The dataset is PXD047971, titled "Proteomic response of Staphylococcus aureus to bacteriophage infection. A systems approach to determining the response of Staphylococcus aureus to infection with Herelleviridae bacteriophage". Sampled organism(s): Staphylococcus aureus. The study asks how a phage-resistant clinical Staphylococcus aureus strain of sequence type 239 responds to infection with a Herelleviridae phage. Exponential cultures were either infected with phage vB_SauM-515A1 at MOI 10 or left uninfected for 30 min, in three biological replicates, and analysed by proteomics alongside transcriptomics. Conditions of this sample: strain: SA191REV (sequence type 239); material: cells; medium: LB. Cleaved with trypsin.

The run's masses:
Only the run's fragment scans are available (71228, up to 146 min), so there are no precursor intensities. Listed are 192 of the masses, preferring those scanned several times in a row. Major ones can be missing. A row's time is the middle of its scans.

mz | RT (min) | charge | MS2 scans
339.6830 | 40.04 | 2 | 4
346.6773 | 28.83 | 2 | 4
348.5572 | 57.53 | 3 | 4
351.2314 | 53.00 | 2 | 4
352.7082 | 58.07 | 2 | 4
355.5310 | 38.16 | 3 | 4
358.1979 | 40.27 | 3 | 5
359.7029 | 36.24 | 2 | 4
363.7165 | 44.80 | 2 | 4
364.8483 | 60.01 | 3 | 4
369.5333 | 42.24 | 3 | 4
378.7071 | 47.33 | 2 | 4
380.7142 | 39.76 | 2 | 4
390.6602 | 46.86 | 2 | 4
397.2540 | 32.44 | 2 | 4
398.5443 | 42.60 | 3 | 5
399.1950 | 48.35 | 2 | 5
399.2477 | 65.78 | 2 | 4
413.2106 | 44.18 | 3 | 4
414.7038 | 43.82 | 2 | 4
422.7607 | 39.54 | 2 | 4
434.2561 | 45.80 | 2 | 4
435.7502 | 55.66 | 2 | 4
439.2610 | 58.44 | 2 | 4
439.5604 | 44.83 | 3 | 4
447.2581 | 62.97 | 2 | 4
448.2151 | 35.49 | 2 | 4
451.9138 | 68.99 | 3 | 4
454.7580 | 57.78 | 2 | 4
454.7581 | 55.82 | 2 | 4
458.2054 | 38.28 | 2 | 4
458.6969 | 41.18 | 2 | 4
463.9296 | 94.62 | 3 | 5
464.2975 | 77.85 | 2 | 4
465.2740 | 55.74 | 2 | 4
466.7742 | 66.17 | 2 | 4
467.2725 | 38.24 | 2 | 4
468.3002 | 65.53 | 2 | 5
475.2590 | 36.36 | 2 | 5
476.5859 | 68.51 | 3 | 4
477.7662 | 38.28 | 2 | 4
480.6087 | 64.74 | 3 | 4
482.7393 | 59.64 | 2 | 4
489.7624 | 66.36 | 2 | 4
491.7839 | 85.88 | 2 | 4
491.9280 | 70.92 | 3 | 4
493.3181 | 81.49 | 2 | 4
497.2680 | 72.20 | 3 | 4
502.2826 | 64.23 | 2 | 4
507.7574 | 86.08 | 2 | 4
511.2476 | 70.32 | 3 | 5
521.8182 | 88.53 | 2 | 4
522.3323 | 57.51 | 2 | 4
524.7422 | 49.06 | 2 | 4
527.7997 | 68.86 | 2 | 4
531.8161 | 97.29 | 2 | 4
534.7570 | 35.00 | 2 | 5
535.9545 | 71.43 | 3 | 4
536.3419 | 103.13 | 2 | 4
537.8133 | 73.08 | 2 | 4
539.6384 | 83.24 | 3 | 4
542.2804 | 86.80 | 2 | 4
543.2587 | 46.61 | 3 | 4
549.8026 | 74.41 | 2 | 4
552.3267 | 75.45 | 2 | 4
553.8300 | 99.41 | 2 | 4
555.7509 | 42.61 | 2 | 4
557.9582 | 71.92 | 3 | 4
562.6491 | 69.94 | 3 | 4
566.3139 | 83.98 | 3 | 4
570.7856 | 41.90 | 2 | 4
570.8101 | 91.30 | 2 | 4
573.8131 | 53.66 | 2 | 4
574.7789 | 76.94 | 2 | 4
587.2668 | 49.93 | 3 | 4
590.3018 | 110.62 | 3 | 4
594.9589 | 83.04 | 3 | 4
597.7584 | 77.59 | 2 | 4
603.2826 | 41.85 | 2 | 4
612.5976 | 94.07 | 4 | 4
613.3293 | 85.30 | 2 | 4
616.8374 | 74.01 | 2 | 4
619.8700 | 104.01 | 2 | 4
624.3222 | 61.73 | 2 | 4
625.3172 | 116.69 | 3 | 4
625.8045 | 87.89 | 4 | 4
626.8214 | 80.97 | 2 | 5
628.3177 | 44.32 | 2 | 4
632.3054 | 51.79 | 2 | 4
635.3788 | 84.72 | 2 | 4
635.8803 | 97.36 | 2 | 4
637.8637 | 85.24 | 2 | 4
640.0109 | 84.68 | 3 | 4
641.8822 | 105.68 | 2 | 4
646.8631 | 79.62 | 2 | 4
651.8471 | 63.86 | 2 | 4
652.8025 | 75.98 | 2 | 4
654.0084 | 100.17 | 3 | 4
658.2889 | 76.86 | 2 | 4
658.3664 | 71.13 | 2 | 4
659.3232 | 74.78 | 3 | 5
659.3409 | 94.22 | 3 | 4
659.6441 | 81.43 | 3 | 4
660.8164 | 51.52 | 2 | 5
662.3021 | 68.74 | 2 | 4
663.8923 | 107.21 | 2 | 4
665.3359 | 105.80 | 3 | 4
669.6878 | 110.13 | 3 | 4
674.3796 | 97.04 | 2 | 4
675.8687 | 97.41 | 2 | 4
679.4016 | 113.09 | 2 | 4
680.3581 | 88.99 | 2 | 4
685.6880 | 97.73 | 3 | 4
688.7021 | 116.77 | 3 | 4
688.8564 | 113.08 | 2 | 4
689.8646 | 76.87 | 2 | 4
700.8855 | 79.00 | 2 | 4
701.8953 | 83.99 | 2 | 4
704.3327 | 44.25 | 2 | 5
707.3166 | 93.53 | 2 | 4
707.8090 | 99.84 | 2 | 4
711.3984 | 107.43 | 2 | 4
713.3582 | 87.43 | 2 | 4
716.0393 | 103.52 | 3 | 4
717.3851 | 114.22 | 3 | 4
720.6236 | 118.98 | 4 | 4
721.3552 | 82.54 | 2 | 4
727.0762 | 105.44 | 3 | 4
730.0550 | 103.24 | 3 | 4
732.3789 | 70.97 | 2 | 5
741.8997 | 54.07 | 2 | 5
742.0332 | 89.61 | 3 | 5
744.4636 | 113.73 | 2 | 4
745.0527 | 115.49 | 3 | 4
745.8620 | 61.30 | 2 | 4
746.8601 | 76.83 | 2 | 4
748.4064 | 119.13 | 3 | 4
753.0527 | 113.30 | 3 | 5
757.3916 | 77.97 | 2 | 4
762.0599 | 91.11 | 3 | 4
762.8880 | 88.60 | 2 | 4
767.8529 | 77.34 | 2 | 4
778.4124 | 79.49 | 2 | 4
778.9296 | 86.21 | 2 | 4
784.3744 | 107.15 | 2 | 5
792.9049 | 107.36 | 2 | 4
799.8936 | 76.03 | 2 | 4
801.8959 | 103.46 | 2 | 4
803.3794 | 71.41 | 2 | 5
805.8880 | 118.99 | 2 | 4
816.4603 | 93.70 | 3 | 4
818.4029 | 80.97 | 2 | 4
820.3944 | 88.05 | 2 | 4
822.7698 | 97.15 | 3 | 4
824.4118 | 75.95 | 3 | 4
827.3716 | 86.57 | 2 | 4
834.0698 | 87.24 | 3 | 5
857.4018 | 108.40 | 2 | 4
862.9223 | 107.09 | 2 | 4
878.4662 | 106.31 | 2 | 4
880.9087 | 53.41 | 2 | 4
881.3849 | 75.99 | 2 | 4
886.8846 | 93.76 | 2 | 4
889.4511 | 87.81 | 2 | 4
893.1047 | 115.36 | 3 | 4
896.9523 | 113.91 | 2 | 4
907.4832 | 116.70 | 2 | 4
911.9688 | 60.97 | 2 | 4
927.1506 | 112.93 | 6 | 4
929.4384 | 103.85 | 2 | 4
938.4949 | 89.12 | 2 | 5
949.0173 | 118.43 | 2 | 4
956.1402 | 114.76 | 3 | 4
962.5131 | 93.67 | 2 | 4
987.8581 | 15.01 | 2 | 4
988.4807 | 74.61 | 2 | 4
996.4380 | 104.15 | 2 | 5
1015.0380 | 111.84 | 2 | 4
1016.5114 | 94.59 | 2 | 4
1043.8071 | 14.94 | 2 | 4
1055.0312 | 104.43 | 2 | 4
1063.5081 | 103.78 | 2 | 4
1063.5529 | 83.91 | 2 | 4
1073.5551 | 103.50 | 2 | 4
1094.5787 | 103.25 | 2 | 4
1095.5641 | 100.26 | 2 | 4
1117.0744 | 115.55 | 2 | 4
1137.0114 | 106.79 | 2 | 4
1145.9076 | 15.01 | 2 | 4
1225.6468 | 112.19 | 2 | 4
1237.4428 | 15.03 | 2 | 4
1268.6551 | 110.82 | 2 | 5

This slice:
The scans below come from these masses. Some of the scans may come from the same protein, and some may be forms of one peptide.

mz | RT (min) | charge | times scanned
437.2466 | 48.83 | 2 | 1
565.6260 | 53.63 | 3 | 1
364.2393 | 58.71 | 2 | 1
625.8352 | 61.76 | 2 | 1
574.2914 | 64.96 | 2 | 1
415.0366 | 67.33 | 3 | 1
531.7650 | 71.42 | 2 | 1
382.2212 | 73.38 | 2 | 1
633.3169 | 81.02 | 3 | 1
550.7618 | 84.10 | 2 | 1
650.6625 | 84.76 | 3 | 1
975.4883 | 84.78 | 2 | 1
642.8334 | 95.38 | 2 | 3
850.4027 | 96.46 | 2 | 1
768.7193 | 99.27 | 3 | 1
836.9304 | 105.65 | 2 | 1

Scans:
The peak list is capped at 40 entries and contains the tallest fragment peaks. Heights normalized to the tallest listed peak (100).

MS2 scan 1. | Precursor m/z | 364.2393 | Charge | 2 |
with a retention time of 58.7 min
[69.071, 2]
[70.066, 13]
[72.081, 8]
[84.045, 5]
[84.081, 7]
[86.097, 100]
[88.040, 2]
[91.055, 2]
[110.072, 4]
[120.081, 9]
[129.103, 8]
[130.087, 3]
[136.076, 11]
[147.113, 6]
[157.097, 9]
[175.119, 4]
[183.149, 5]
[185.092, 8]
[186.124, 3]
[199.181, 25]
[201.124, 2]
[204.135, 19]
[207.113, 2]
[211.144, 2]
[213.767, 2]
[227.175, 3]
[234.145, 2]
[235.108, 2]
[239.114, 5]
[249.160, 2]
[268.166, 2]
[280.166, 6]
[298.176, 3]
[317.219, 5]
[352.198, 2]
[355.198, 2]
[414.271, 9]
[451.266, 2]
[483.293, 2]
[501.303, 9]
Fragment ions:
* 147.113 = y1 +K
* 204.135 = y2 +G
* 317.219 = y3 +L
* 414.271 = y4 +P
* 501.303 = y5 +S
* 227.175 = b2 +LI
* 129.103 = y1-H2O
* 130.087 = y1-NH3
* 186.124 = y2-H2O
* 483.293 = y5-H2O
* 199.181 = a2
* 157.097 = SP-CO internal
* 183.149 = PL-CO internal
* 185.092 = SP internal
* 201.124 = IS internal
* 211.144 = PL internal
* 268.166 = PLG internal
* 280.166 = ISP-H2O internal
* 298.176 = ISP internal
* 355.198 = SPLG internal
* 70.066 = immonium P
* 84.081 = immonium K-NH3
* 86.097 = immonium L/I
Possible peptides:
- LISPLGK | 99%
Protein: Coproporphyrinogen III oxidase (GQX37_13950, A0A7U4CGT4)

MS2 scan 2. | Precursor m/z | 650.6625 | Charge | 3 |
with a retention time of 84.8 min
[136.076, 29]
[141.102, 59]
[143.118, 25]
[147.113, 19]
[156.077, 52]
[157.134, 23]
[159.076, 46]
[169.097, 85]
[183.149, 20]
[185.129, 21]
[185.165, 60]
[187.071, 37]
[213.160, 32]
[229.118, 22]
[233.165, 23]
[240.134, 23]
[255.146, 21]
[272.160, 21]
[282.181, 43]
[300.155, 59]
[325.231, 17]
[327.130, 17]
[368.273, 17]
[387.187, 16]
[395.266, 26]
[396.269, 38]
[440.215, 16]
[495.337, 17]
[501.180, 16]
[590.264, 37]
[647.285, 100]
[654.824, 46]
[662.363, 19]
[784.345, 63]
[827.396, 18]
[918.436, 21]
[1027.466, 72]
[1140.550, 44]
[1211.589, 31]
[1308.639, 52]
Fragment ions:
* 147.113 = y1 +K
* 918.436 = y8
* 240.134 = b3-H2O
Possible peptides:
- VTGASFEAVGLPDC(cam)ITQGK | 60%
Protein: Coproporphyrinogen III oxidase (GQX37_13950, A0A7U4CGT4), if the peptide is right

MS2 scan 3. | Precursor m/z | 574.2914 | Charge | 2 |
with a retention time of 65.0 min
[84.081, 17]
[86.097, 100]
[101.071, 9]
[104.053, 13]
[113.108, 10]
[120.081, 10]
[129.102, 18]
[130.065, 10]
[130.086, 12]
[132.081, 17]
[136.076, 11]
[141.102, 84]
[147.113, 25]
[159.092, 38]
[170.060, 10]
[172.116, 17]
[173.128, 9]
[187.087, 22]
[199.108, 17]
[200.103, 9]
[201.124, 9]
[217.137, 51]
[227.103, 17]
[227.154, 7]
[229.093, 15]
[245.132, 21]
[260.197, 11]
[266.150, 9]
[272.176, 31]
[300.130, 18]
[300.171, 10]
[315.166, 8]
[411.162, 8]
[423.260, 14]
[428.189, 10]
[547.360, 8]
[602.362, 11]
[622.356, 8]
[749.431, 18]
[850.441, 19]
Fragment ions:
* 602.362 = y5
* 749.431 = y6 +F
* 86.097 = immonium L/I
* 120.081 = immonium F
Possible peptides:
- GDPEFTIVNR | 60%
Protein: Coproporphyrinogen III oxidase (GQX37_13950, A0A7U4CGT4), if the peptide is right

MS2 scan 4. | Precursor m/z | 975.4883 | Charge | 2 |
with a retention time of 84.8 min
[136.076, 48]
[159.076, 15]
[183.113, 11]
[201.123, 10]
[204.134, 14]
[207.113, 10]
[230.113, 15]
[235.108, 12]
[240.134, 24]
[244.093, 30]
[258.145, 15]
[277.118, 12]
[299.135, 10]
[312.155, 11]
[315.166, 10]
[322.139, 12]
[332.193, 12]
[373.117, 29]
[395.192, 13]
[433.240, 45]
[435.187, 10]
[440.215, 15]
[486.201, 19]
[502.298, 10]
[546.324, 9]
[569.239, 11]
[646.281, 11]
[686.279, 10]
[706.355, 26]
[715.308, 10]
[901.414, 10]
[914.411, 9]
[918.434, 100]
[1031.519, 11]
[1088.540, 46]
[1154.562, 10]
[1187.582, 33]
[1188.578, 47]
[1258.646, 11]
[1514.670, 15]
Fragment ions:
* 204.134 = y2 +GK
* 332.193 = y3 +Q
* 433.240 = y4 +T
* 546.324 = y5 +I
* 706.355 = y6 +C(cam)
* 918.434 = y8 +PD
* 1031.519 = y9 +L
* 1088.540 = y10 +G
* 1258.646 = y12 +AV
* 201.123 = b2 +VT
* 258.145 = b3 +G
* 315.166 = y3-NH3
* 901.414 = y8-NH3
* 183.113 = b2-H2O
* 240.134 = b3-H2O
* 159.076 = TG internal
* 207.113 = SF-CO internal
* 230.113 = TQ internal
* 235.108 = SF internal
* 277.118 = FE internal
* 373.117 = PDC(cam) internal
* 435.187 = ASFE internal
* 486.201 = LPDC(cam) internal
* 715.308 = PDC(cam)ITQ internal
Possible peptides:
- VTGASFEAVGLPDC(cam)ITQGK | 99%
Protein: Coproporphyrinogen III oxidase (GQX37_13950, A0A7U4CGT4)

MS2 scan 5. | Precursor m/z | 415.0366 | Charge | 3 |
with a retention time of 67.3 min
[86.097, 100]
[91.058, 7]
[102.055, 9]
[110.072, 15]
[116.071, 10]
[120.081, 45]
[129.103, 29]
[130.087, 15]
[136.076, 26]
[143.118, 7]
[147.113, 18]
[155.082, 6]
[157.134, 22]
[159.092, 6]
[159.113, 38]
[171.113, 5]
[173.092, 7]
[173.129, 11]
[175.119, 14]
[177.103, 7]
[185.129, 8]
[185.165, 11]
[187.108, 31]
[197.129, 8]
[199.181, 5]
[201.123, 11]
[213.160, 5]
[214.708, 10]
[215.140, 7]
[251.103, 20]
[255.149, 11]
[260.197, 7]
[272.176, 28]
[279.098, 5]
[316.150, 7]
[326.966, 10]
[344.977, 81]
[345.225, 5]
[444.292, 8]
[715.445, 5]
Fragment ions: no ion series assigned
Possible peptides: no confident match

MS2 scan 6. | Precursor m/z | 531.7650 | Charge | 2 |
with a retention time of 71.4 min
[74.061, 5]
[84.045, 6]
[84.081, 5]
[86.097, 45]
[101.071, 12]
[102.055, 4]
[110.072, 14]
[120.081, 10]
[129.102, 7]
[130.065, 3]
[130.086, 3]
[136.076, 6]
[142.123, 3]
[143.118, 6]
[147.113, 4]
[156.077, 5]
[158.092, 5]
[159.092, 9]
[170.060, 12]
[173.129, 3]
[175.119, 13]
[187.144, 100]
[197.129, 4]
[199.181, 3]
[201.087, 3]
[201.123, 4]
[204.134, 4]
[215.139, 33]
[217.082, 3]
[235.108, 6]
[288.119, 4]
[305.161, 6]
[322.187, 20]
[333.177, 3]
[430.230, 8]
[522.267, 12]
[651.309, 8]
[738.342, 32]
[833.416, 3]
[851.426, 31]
Fragment ions:
* 147.113 = y1 +K
* 204.134 = y2 +G
* 333.177 = y3 +E
* 430.230 = y4 +P
* 129.102 = y1-H2O
* 130.086 = y1-NH3
* 74.061 = immonium T
* 84.045 = immonium E-H2O
* 84.081 = immonium K-NH3
* 102.055 = immonium E
* 120.081 = immonium F
* 159.092 = immonium W
Possible peptides:
- WPFTTPEGK | 90%
Protein: Coproporphyrinogen III oxidase (GQX37_13950, A0A7U4CGT4)

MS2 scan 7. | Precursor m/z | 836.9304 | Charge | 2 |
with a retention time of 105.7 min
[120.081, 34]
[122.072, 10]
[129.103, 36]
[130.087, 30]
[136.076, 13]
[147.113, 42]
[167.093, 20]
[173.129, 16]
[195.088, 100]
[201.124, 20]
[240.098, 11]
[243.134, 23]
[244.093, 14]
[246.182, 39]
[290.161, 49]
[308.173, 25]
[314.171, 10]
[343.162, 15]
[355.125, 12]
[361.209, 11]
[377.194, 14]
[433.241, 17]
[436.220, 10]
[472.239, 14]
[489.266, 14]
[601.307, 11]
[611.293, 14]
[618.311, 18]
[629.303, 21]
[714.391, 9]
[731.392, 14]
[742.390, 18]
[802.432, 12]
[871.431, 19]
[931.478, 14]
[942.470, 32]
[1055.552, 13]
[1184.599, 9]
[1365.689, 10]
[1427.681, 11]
Fragment ions:
* 147.113 = y1 +K
* 246.182 = y2 +V
* 361.209 = y3 +D
* 489.266 = y4 +Q
* 618.311 = y5 +E
* 731.392 = y6 +L
* 802.432 = y7 +A
* 931.478 = y8 +E
* 1365.689 = y12
* 195.088 = b2 +HG
* 308.173 = b3 +L
* 629.303 = b6 +SSF
* 742.390 = b7 +I
* 871.431 = b8 +E
* 436.220 = b8^2
* 942.470 = b9 +A
* 1055.552 = b10 +L
* 1184.599 = b11 +E
* 1427.681 = b13 +QD
* 129.103 = y1-H2O
* 130.087 = y1-NH3
* 472.239 = y4-NH3
* 290.161 = b3-H2O
* 377.194 = b4-H2O
* 611.293 = b6-H2O
* 167.093 = a2
* 601.307 = a6
* 714.391 = a7
* 173.129 = LS-CO internal
* 201.124 = LS internal
* 243.134 = IE internal
* 244.093 = QD internal
* 314.171 = IEA internal
* 343.162 = QDV internal
* 120.081 = immonium F
Possible peptides:
- HGLSSFIEALEQDVK | 99%
Protein: Coproporphyrinogen III oxidase (GQX37_13950, A0A7U4CGT4)

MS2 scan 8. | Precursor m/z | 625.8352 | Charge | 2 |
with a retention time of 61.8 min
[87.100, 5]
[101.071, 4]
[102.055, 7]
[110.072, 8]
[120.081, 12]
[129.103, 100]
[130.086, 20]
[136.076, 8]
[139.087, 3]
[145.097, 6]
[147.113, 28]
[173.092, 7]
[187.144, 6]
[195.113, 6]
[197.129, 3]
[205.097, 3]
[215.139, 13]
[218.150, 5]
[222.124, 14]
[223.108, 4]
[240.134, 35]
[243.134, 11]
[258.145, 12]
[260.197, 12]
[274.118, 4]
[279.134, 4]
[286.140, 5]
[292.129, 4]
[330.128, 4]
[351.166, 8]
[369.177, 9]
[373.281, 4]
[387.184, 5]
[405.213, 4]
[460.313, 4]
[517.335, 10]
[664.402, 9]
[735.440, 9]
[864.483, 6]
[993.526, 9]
Fragment ions:
* 147.113 = y1 +K
* 260.197 = y2 +I
* 373.281 = y3 +L
* 460.313 = y4 +S
* 517.335 = y5 +G
* 664.402 = y6 +F
* 735.440 = y7 +A
* 864.483 = y8 +E
* 993.526 = y9 +E
* 258.145 = b2 +EK
* 387.184 = b3 +E
* 129.103 = y1-H2O
* 130.086 = y1-NH3
* 240.134 = b2-H2O
* 369.177 = b3-H2O
* 102.055 = a1
* 205.097 = FG internal
* 274.118 = FGS-H2O internal
* 292.129 = FGS internal
* 330.128 = EEA internal
* 405.213 = FGSL internal
* 120.081 = immonium F
Possible peptides:
- EKEEAFGSLIK | 99%
Protein: Coproporphyrinogen III oxidase (GQX37_13950, A0A7U4CGT4)

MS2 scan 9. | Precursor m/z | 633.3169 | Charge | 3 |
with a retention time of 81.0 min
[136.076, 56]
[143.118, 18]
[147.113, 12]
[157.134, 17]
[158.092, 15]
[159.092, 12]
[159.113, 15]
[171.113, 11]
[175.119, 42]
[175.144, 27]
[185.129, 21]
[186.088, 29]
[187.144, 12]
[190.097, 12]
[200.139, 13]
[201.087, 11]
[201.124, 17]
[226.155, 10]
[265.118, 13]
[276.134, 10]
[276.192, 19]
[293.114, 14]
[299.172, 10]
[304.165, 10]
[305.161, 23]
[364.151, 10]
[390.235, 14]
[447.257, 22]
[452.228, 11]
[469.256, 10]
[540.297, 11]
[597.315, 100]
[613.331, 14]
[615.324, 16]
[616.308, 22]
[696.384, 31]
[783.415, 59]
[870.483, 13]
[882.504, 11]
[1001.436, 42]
Fragment ions:
* 175.119 = y1 +R
* 469.256 = y3 +FF
* 540.297 = y4 +A
* 597.315 = y5 +G
* 696.384 = y6 +V
* 783.415 = y7 +S
* 226.155 = b2 +KP
* 1001.436 = b9
* 158.092 = y1-NH3
* 305.161 = y2-NH3
* 452.228 = y3-NH3
* 201.124 = IS internal
* 276.134 = GAF internal
Possible peptides:
- KPTQMQDGDISVGAFFR picked at isotope +1 | 99%
Protein: Coproporphyrinogen III oxidase (GQX37_13950, A0A7U4CGT4)

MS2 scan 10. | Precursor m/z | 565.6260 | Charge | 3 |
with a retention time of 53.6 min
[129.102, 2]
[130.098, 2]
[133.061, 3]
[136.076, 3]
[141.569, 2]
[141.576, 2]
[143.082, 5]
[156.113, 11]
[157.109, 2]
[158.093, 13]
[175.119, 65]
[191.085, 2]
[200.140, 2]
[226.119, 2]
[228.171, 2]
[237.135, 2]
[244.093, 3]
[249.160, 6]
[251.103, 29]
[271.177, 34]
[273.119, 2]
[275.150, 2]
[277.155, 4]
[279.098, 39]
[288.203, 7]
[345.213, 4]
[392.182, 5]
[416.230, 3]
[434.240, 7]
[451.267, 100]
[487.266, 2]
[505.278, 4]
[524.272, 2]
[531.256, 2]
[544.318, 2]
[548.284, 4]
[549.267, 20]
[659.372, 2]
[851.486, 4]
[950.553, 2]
Fragment ions:
* 175.119 = y1 +R
* 288.203 = y2 +I
* 544.318 = y4 +QQ
* 851.486 = y7 +GHI
* 950.553 = y8 +V
* 157.109 = y1-H2O
* 158.093 = y1-NH3
* 271.177 = y2-NH3
* 191.085 = a2
* 136.076 = immonium Y
Possible peptides:
- SMPQYHVGHIQQIR picked at isotope +1 | 65%
Protein: Coproporphyrinogen III oxidase (GQX37_13950, A0A7U4CGT4), if the peptide is right

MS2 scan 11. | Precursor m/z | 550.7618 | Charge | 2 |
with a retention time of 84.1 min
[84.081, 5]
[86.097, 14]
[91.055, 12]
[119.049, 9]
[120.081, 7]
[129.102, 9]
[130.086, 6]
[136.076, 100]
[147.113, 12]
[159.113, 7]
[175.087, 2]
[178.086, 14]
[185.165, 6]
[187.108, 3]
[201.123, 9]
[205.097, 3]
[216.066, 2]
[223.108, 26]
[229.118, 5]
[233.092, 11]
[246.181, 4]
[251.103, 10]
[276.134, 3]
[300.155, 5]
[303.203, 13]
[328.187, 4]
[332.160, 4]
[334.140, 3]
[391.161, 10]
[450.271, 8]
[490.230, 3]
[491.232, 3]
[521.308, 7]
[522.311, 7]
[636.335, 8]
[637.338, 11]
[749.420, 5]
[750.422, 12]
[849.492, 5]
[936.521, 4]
Fragment ions:
* 147.113 = y1 +K
* 229.118 = b2 +DL
* 129.102 = y1-H2O
* 130.086 = y1-NH3
* 201.123 = a2
* 84.081 = immonium K-NH3
* 86.097 = immonium L/I
* 120.081 = immonium F
Possible peptides:
- DLSQMMTFK | 90%
Protein: Coproporphyrinogen III oxidase (GQX37_13950, A0A7U4CGT4)

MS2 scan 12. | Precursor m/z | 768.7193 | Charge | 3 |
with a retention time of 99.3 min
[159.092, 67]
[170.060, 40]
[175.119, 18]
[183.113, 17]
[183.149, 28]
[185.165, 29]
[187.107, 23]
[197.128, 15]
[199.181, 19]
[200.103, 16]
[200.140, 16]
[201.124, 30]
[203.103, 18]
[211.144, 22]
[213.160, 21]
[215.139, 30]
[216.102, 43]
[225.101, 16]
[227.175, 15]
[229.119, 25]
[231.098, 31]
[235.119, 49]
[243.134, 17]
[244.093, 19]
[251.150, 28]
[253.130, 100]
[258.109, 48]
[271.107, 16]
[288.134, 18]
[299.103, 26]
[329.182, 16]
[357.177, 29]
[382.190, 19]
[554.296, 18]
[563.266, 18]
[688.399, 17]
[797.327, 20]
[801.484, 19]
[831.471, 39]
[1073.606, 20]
Fragment ions:
* 253.130 = y2 +PH
* 554.296 = y5 +VTT
* 213.160 = b2 +IV
* 235.119 = y2-H2O
* 185.165 = a2
Possible peptides:
- IVYNDQLEEVYDGVLVTTPH | 25%
Protein: Coproporphyrinogen III oxidase (GQX37_13950, A0A7U4CGT4), if the peptide is right

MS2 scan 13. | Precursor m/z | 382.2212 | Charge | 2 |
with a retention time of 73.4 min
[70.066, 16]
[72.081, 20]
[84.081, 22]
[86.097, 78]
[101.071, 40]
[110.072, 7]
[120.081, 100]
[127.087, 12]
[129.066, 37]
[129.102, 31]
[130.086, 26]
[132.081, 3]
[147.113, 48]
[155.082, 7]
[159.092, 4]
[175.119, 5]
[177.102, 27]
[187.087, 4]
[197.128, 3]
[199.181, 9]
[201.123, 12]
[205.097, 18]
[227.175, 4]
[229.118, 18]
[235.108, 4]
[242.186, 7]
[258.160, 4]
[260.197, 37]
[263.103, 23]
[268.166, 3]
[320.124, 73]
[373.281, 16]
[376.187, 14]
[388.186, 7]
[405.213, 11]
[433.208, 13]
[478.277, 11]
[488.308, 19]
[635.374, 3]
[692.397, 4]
Fragment ions:
* 147.113 = y1 +K
* 260.197 = y2 +L
* 373.281 = y3 +L
* 488.308 = y4 +D
* 635.374 = y5 +F
* 692.397 = y6 +G
* 129.066 = b2 +AG
* 129.102 = y1-H2O
* 130.086 = y1-NH3
* 242.186 = y2-H2O
* 101.071 = a2
* 177.102 = GF-CO internal
* 199.181 = LL-CO internal
* 201.123 = DL-CO internal
* 205.097 = GF internal
* 227.175 = LL internal
* 229.118 = DL internal
* 235.108 = FD-CO internal
* 263.103 = FD internal
* 320.124 = GFD internal
* 376.187 = FDL internal
* 433.208 = GFDL internal
* 84.081 = immonium K-NH3
* 86.097 = immonium L/I
* 120.081 = immonium F
Possible peptides:
- AGFDLLK | 99%
Protein: Coproporphyrinogen III oxidase (GQX37_13950, A0A7U4CGT4)

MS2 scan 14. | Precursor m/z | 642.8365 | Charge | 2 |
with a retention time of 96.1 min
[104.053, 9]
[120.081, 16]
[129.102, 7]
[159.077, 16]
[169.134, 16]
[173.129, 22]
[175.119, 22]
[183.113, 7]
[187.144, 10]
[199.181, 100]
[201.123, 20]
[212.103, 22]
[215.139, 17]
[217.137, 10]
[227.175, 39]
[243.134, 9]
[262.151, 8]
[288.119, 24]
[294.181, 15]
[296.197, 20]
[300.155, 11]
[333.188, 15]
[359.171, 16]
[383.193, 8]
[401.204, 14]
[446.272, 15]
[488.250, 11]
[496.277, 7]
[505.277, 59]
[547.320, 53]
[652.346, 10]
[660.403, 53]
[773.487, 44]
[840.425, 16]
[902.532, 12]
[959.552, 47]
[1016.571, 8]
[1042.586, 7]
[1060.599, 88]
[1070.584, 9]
Fragment ions:
* 294.181 = y2 +FK
* 505.277 = y4 +PN
* 652.346 = y5 +F
* 840.425 = y7 +ST
* 201.123 = b2 +LS
* 129.102 = y1-H2O
* 488.250 = y4-NH3
* 183.113 = b2-H2O
* 296.197 = b3-H2O
* 173.129 = a2
* 359.171 = FPN internal
* 104.053 = immonium M
* 120.081 = immonium F
Possible peptides:
- LSLMSTFPNFK | 99%
Protein: Coproporphyrinogen III oxidase (GQX37_13950, A0A7U4CGT4)

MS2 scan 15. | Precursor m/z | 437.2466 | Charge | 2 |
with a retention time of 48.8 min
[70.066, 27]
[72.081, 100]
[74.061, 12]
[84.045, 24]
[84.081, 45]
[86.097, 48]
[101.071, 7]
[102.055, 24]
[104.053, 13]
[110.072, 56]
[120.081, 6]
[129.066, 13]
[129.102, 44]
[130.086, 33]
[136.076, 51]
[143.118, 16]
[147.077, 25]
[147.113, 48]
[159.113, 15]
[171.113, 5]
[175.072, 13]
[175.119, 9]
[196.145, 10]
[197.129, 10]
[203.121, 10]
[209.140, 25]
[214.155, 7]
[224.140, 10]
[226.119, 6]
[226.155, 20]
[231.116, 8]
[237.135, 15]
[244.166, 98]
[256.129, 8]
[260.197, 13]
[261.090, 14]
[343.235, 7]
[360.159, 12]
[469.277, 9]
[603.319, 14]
Fragment ions:
* 147.113 = y1 +K
* 244.166 = y2 +P
* 469.277 = y5 +PGA
* 129.102 = y1-H2O
* 130.086 = y1-NH3
* 226.155 = y2-H2O
* 224.140 = b2-H2O
* 101.071 = a1
* 214.155 = a2
* 226.119 = PGA internal
* 70.066 = immonium P
* 84.045 = immonium Q-NH3
* 84.081 = immonium K-NH3
* 86.097 = immonium L/I
* 136.076 = immonium Y
Possible peptides:
- QLYPGAPK | 90%
Protein: Coproporphyrinogen III oxidase (GQX37_13950, A0A7U4CGT4)

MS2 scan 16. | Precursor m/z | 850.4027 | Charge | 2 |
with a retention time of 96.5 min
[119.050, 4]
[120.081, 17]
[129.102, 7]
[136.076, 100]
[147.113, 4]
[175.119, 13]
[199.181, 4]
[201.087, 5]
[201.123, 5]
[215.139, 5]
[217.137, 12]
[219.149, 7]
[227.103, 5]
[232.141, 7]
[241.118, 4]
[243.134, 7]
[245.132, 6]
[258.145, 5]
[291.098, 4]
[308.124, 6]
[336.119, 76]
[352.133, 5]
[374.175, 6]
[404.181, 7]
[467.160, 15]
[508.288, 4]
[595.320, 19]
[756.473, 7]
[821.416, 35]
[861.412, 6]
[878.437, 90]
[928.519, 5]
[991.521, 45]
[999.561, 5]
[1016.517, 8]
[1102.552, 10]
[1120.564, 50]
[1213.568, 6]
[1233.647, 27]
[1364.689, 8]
Fragment ions:
* 175.119 = y1 +R
* 232.141 = y2 +G
* 508.288 = y4 +YL
* 595.320 = y5 +S
* 821.416 = y7 +PE
* 878.437 = y8 +G
* 991.521 = y9 +L
* 1120.564 = y10 +E
* 1233.647 = y11 +I
* 1364.689 = y12 +M
* 336.119 = b3 +DGY
* 467.160 = b4 +M
* 861.412 = y8-NH3
* 1102.552 = y10-H2O
* 308.124 = a3
* 215.139 = IE-CO internal
* 217.137 = MI-CO internal
* 227.103 = PE internal
* 243.134 = IE internal
* 245.132 = MI internal
* 352.133 = GYM internal
* 374.175 = MIE internal
* 136.076 = immonium Y
Possible peptides:
- DGYMIELGPESYLGR | 99%
Protein: Coproporphyrinogen III oxidase (GQX37_13950, A0A7U4CGT4)

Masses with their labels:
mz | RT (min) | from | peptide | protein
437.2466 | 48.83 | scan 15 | QLYPGAPK | Coproporphyrinogen III oxidase (A0A7U4CGT4)
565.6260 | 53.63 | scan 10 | SMPQYHVGHIQQIR picked at isotope +1 (uncertain) | Coproporphyrinogen III oxidase (A0A7U4CGT4), if the peptide is right
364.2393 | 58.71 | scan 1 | LISPLGK | Coproporphyrinogen III oxidase (A0A7U4CGT4)
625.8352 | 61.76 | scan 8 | EKEEAFGSLIK | Coproporphyrinogen III oxidase (A0A7U4CGT4)
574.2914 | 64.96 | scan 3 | GDPEFTIVNR (uncertain) | Coproporphyrinogen III oxidase (A0A7U4CGT4), if the peptide is right
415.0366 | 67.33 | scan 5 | no label | -
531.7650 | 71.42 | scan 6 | WPFTTPEGK | Coproporphyrinogen III oxidase (A0A7U4CGT4)
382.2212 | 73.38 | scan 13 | AGFDLLK | Coproporphyrinogen III oxidase (A0A7U4CGT4)
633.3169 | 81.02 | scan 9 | KPTQMQDGDISVGAFFR picked at isotope +1 | Coproporphyrinogen III oxidase (A0A7U4CGT4)
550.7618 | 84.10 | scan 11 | DLSQMMTFK | Coproporphyrinogen III oxidase (A0A7U4CGT4)
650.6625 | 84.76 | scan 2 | VTGASFEAVGLPDC(cam)ITQGK (uncertain) | Coproporphyrinogen III oxidase (A0A7U4CGT4), if the peptide is right
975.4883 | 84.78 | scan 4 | VTGASFEAVGLPDC(cam)ITQGK | Coproporphyrinogen III oxidase (A0A7U4CGT4)
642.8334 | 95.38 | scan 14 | LSLMSTFPNFK | Coproporphyrinogen III oxidase (A0A7U4CGT4)
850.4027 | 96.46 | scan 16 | DGYMIELGPESYLGR | Coproporphyrinogen III oxidase (A0A7U4CGT4)
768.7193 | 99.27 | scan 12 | IVYNDQLEEVYDGVLVTTPH (only a guess) | Coproporphyrinogen III oxidase (A0A7U4CGT4), if the peptide is right
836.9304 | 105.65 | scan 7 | HGLSSFIEALEQDVK | Coproporphyrinogen III oxidase (A0A7U4CGT4)

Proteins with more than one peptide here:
- Scans 1, 4, 6, 7, 8, 9, 11, 13, 14, 15 and 16: 11 peptides of Coproporphyrinogen III oxidase (GQX37_13950, A0A7U4CGT4). These scans cover residues 49-63, 119-125, 128-151, 178-199, 213-220, 228-242, 350-358, 388-396 and 438-456 of its 466 residues. Scans 2, 3, 10 and 12 may belong here too.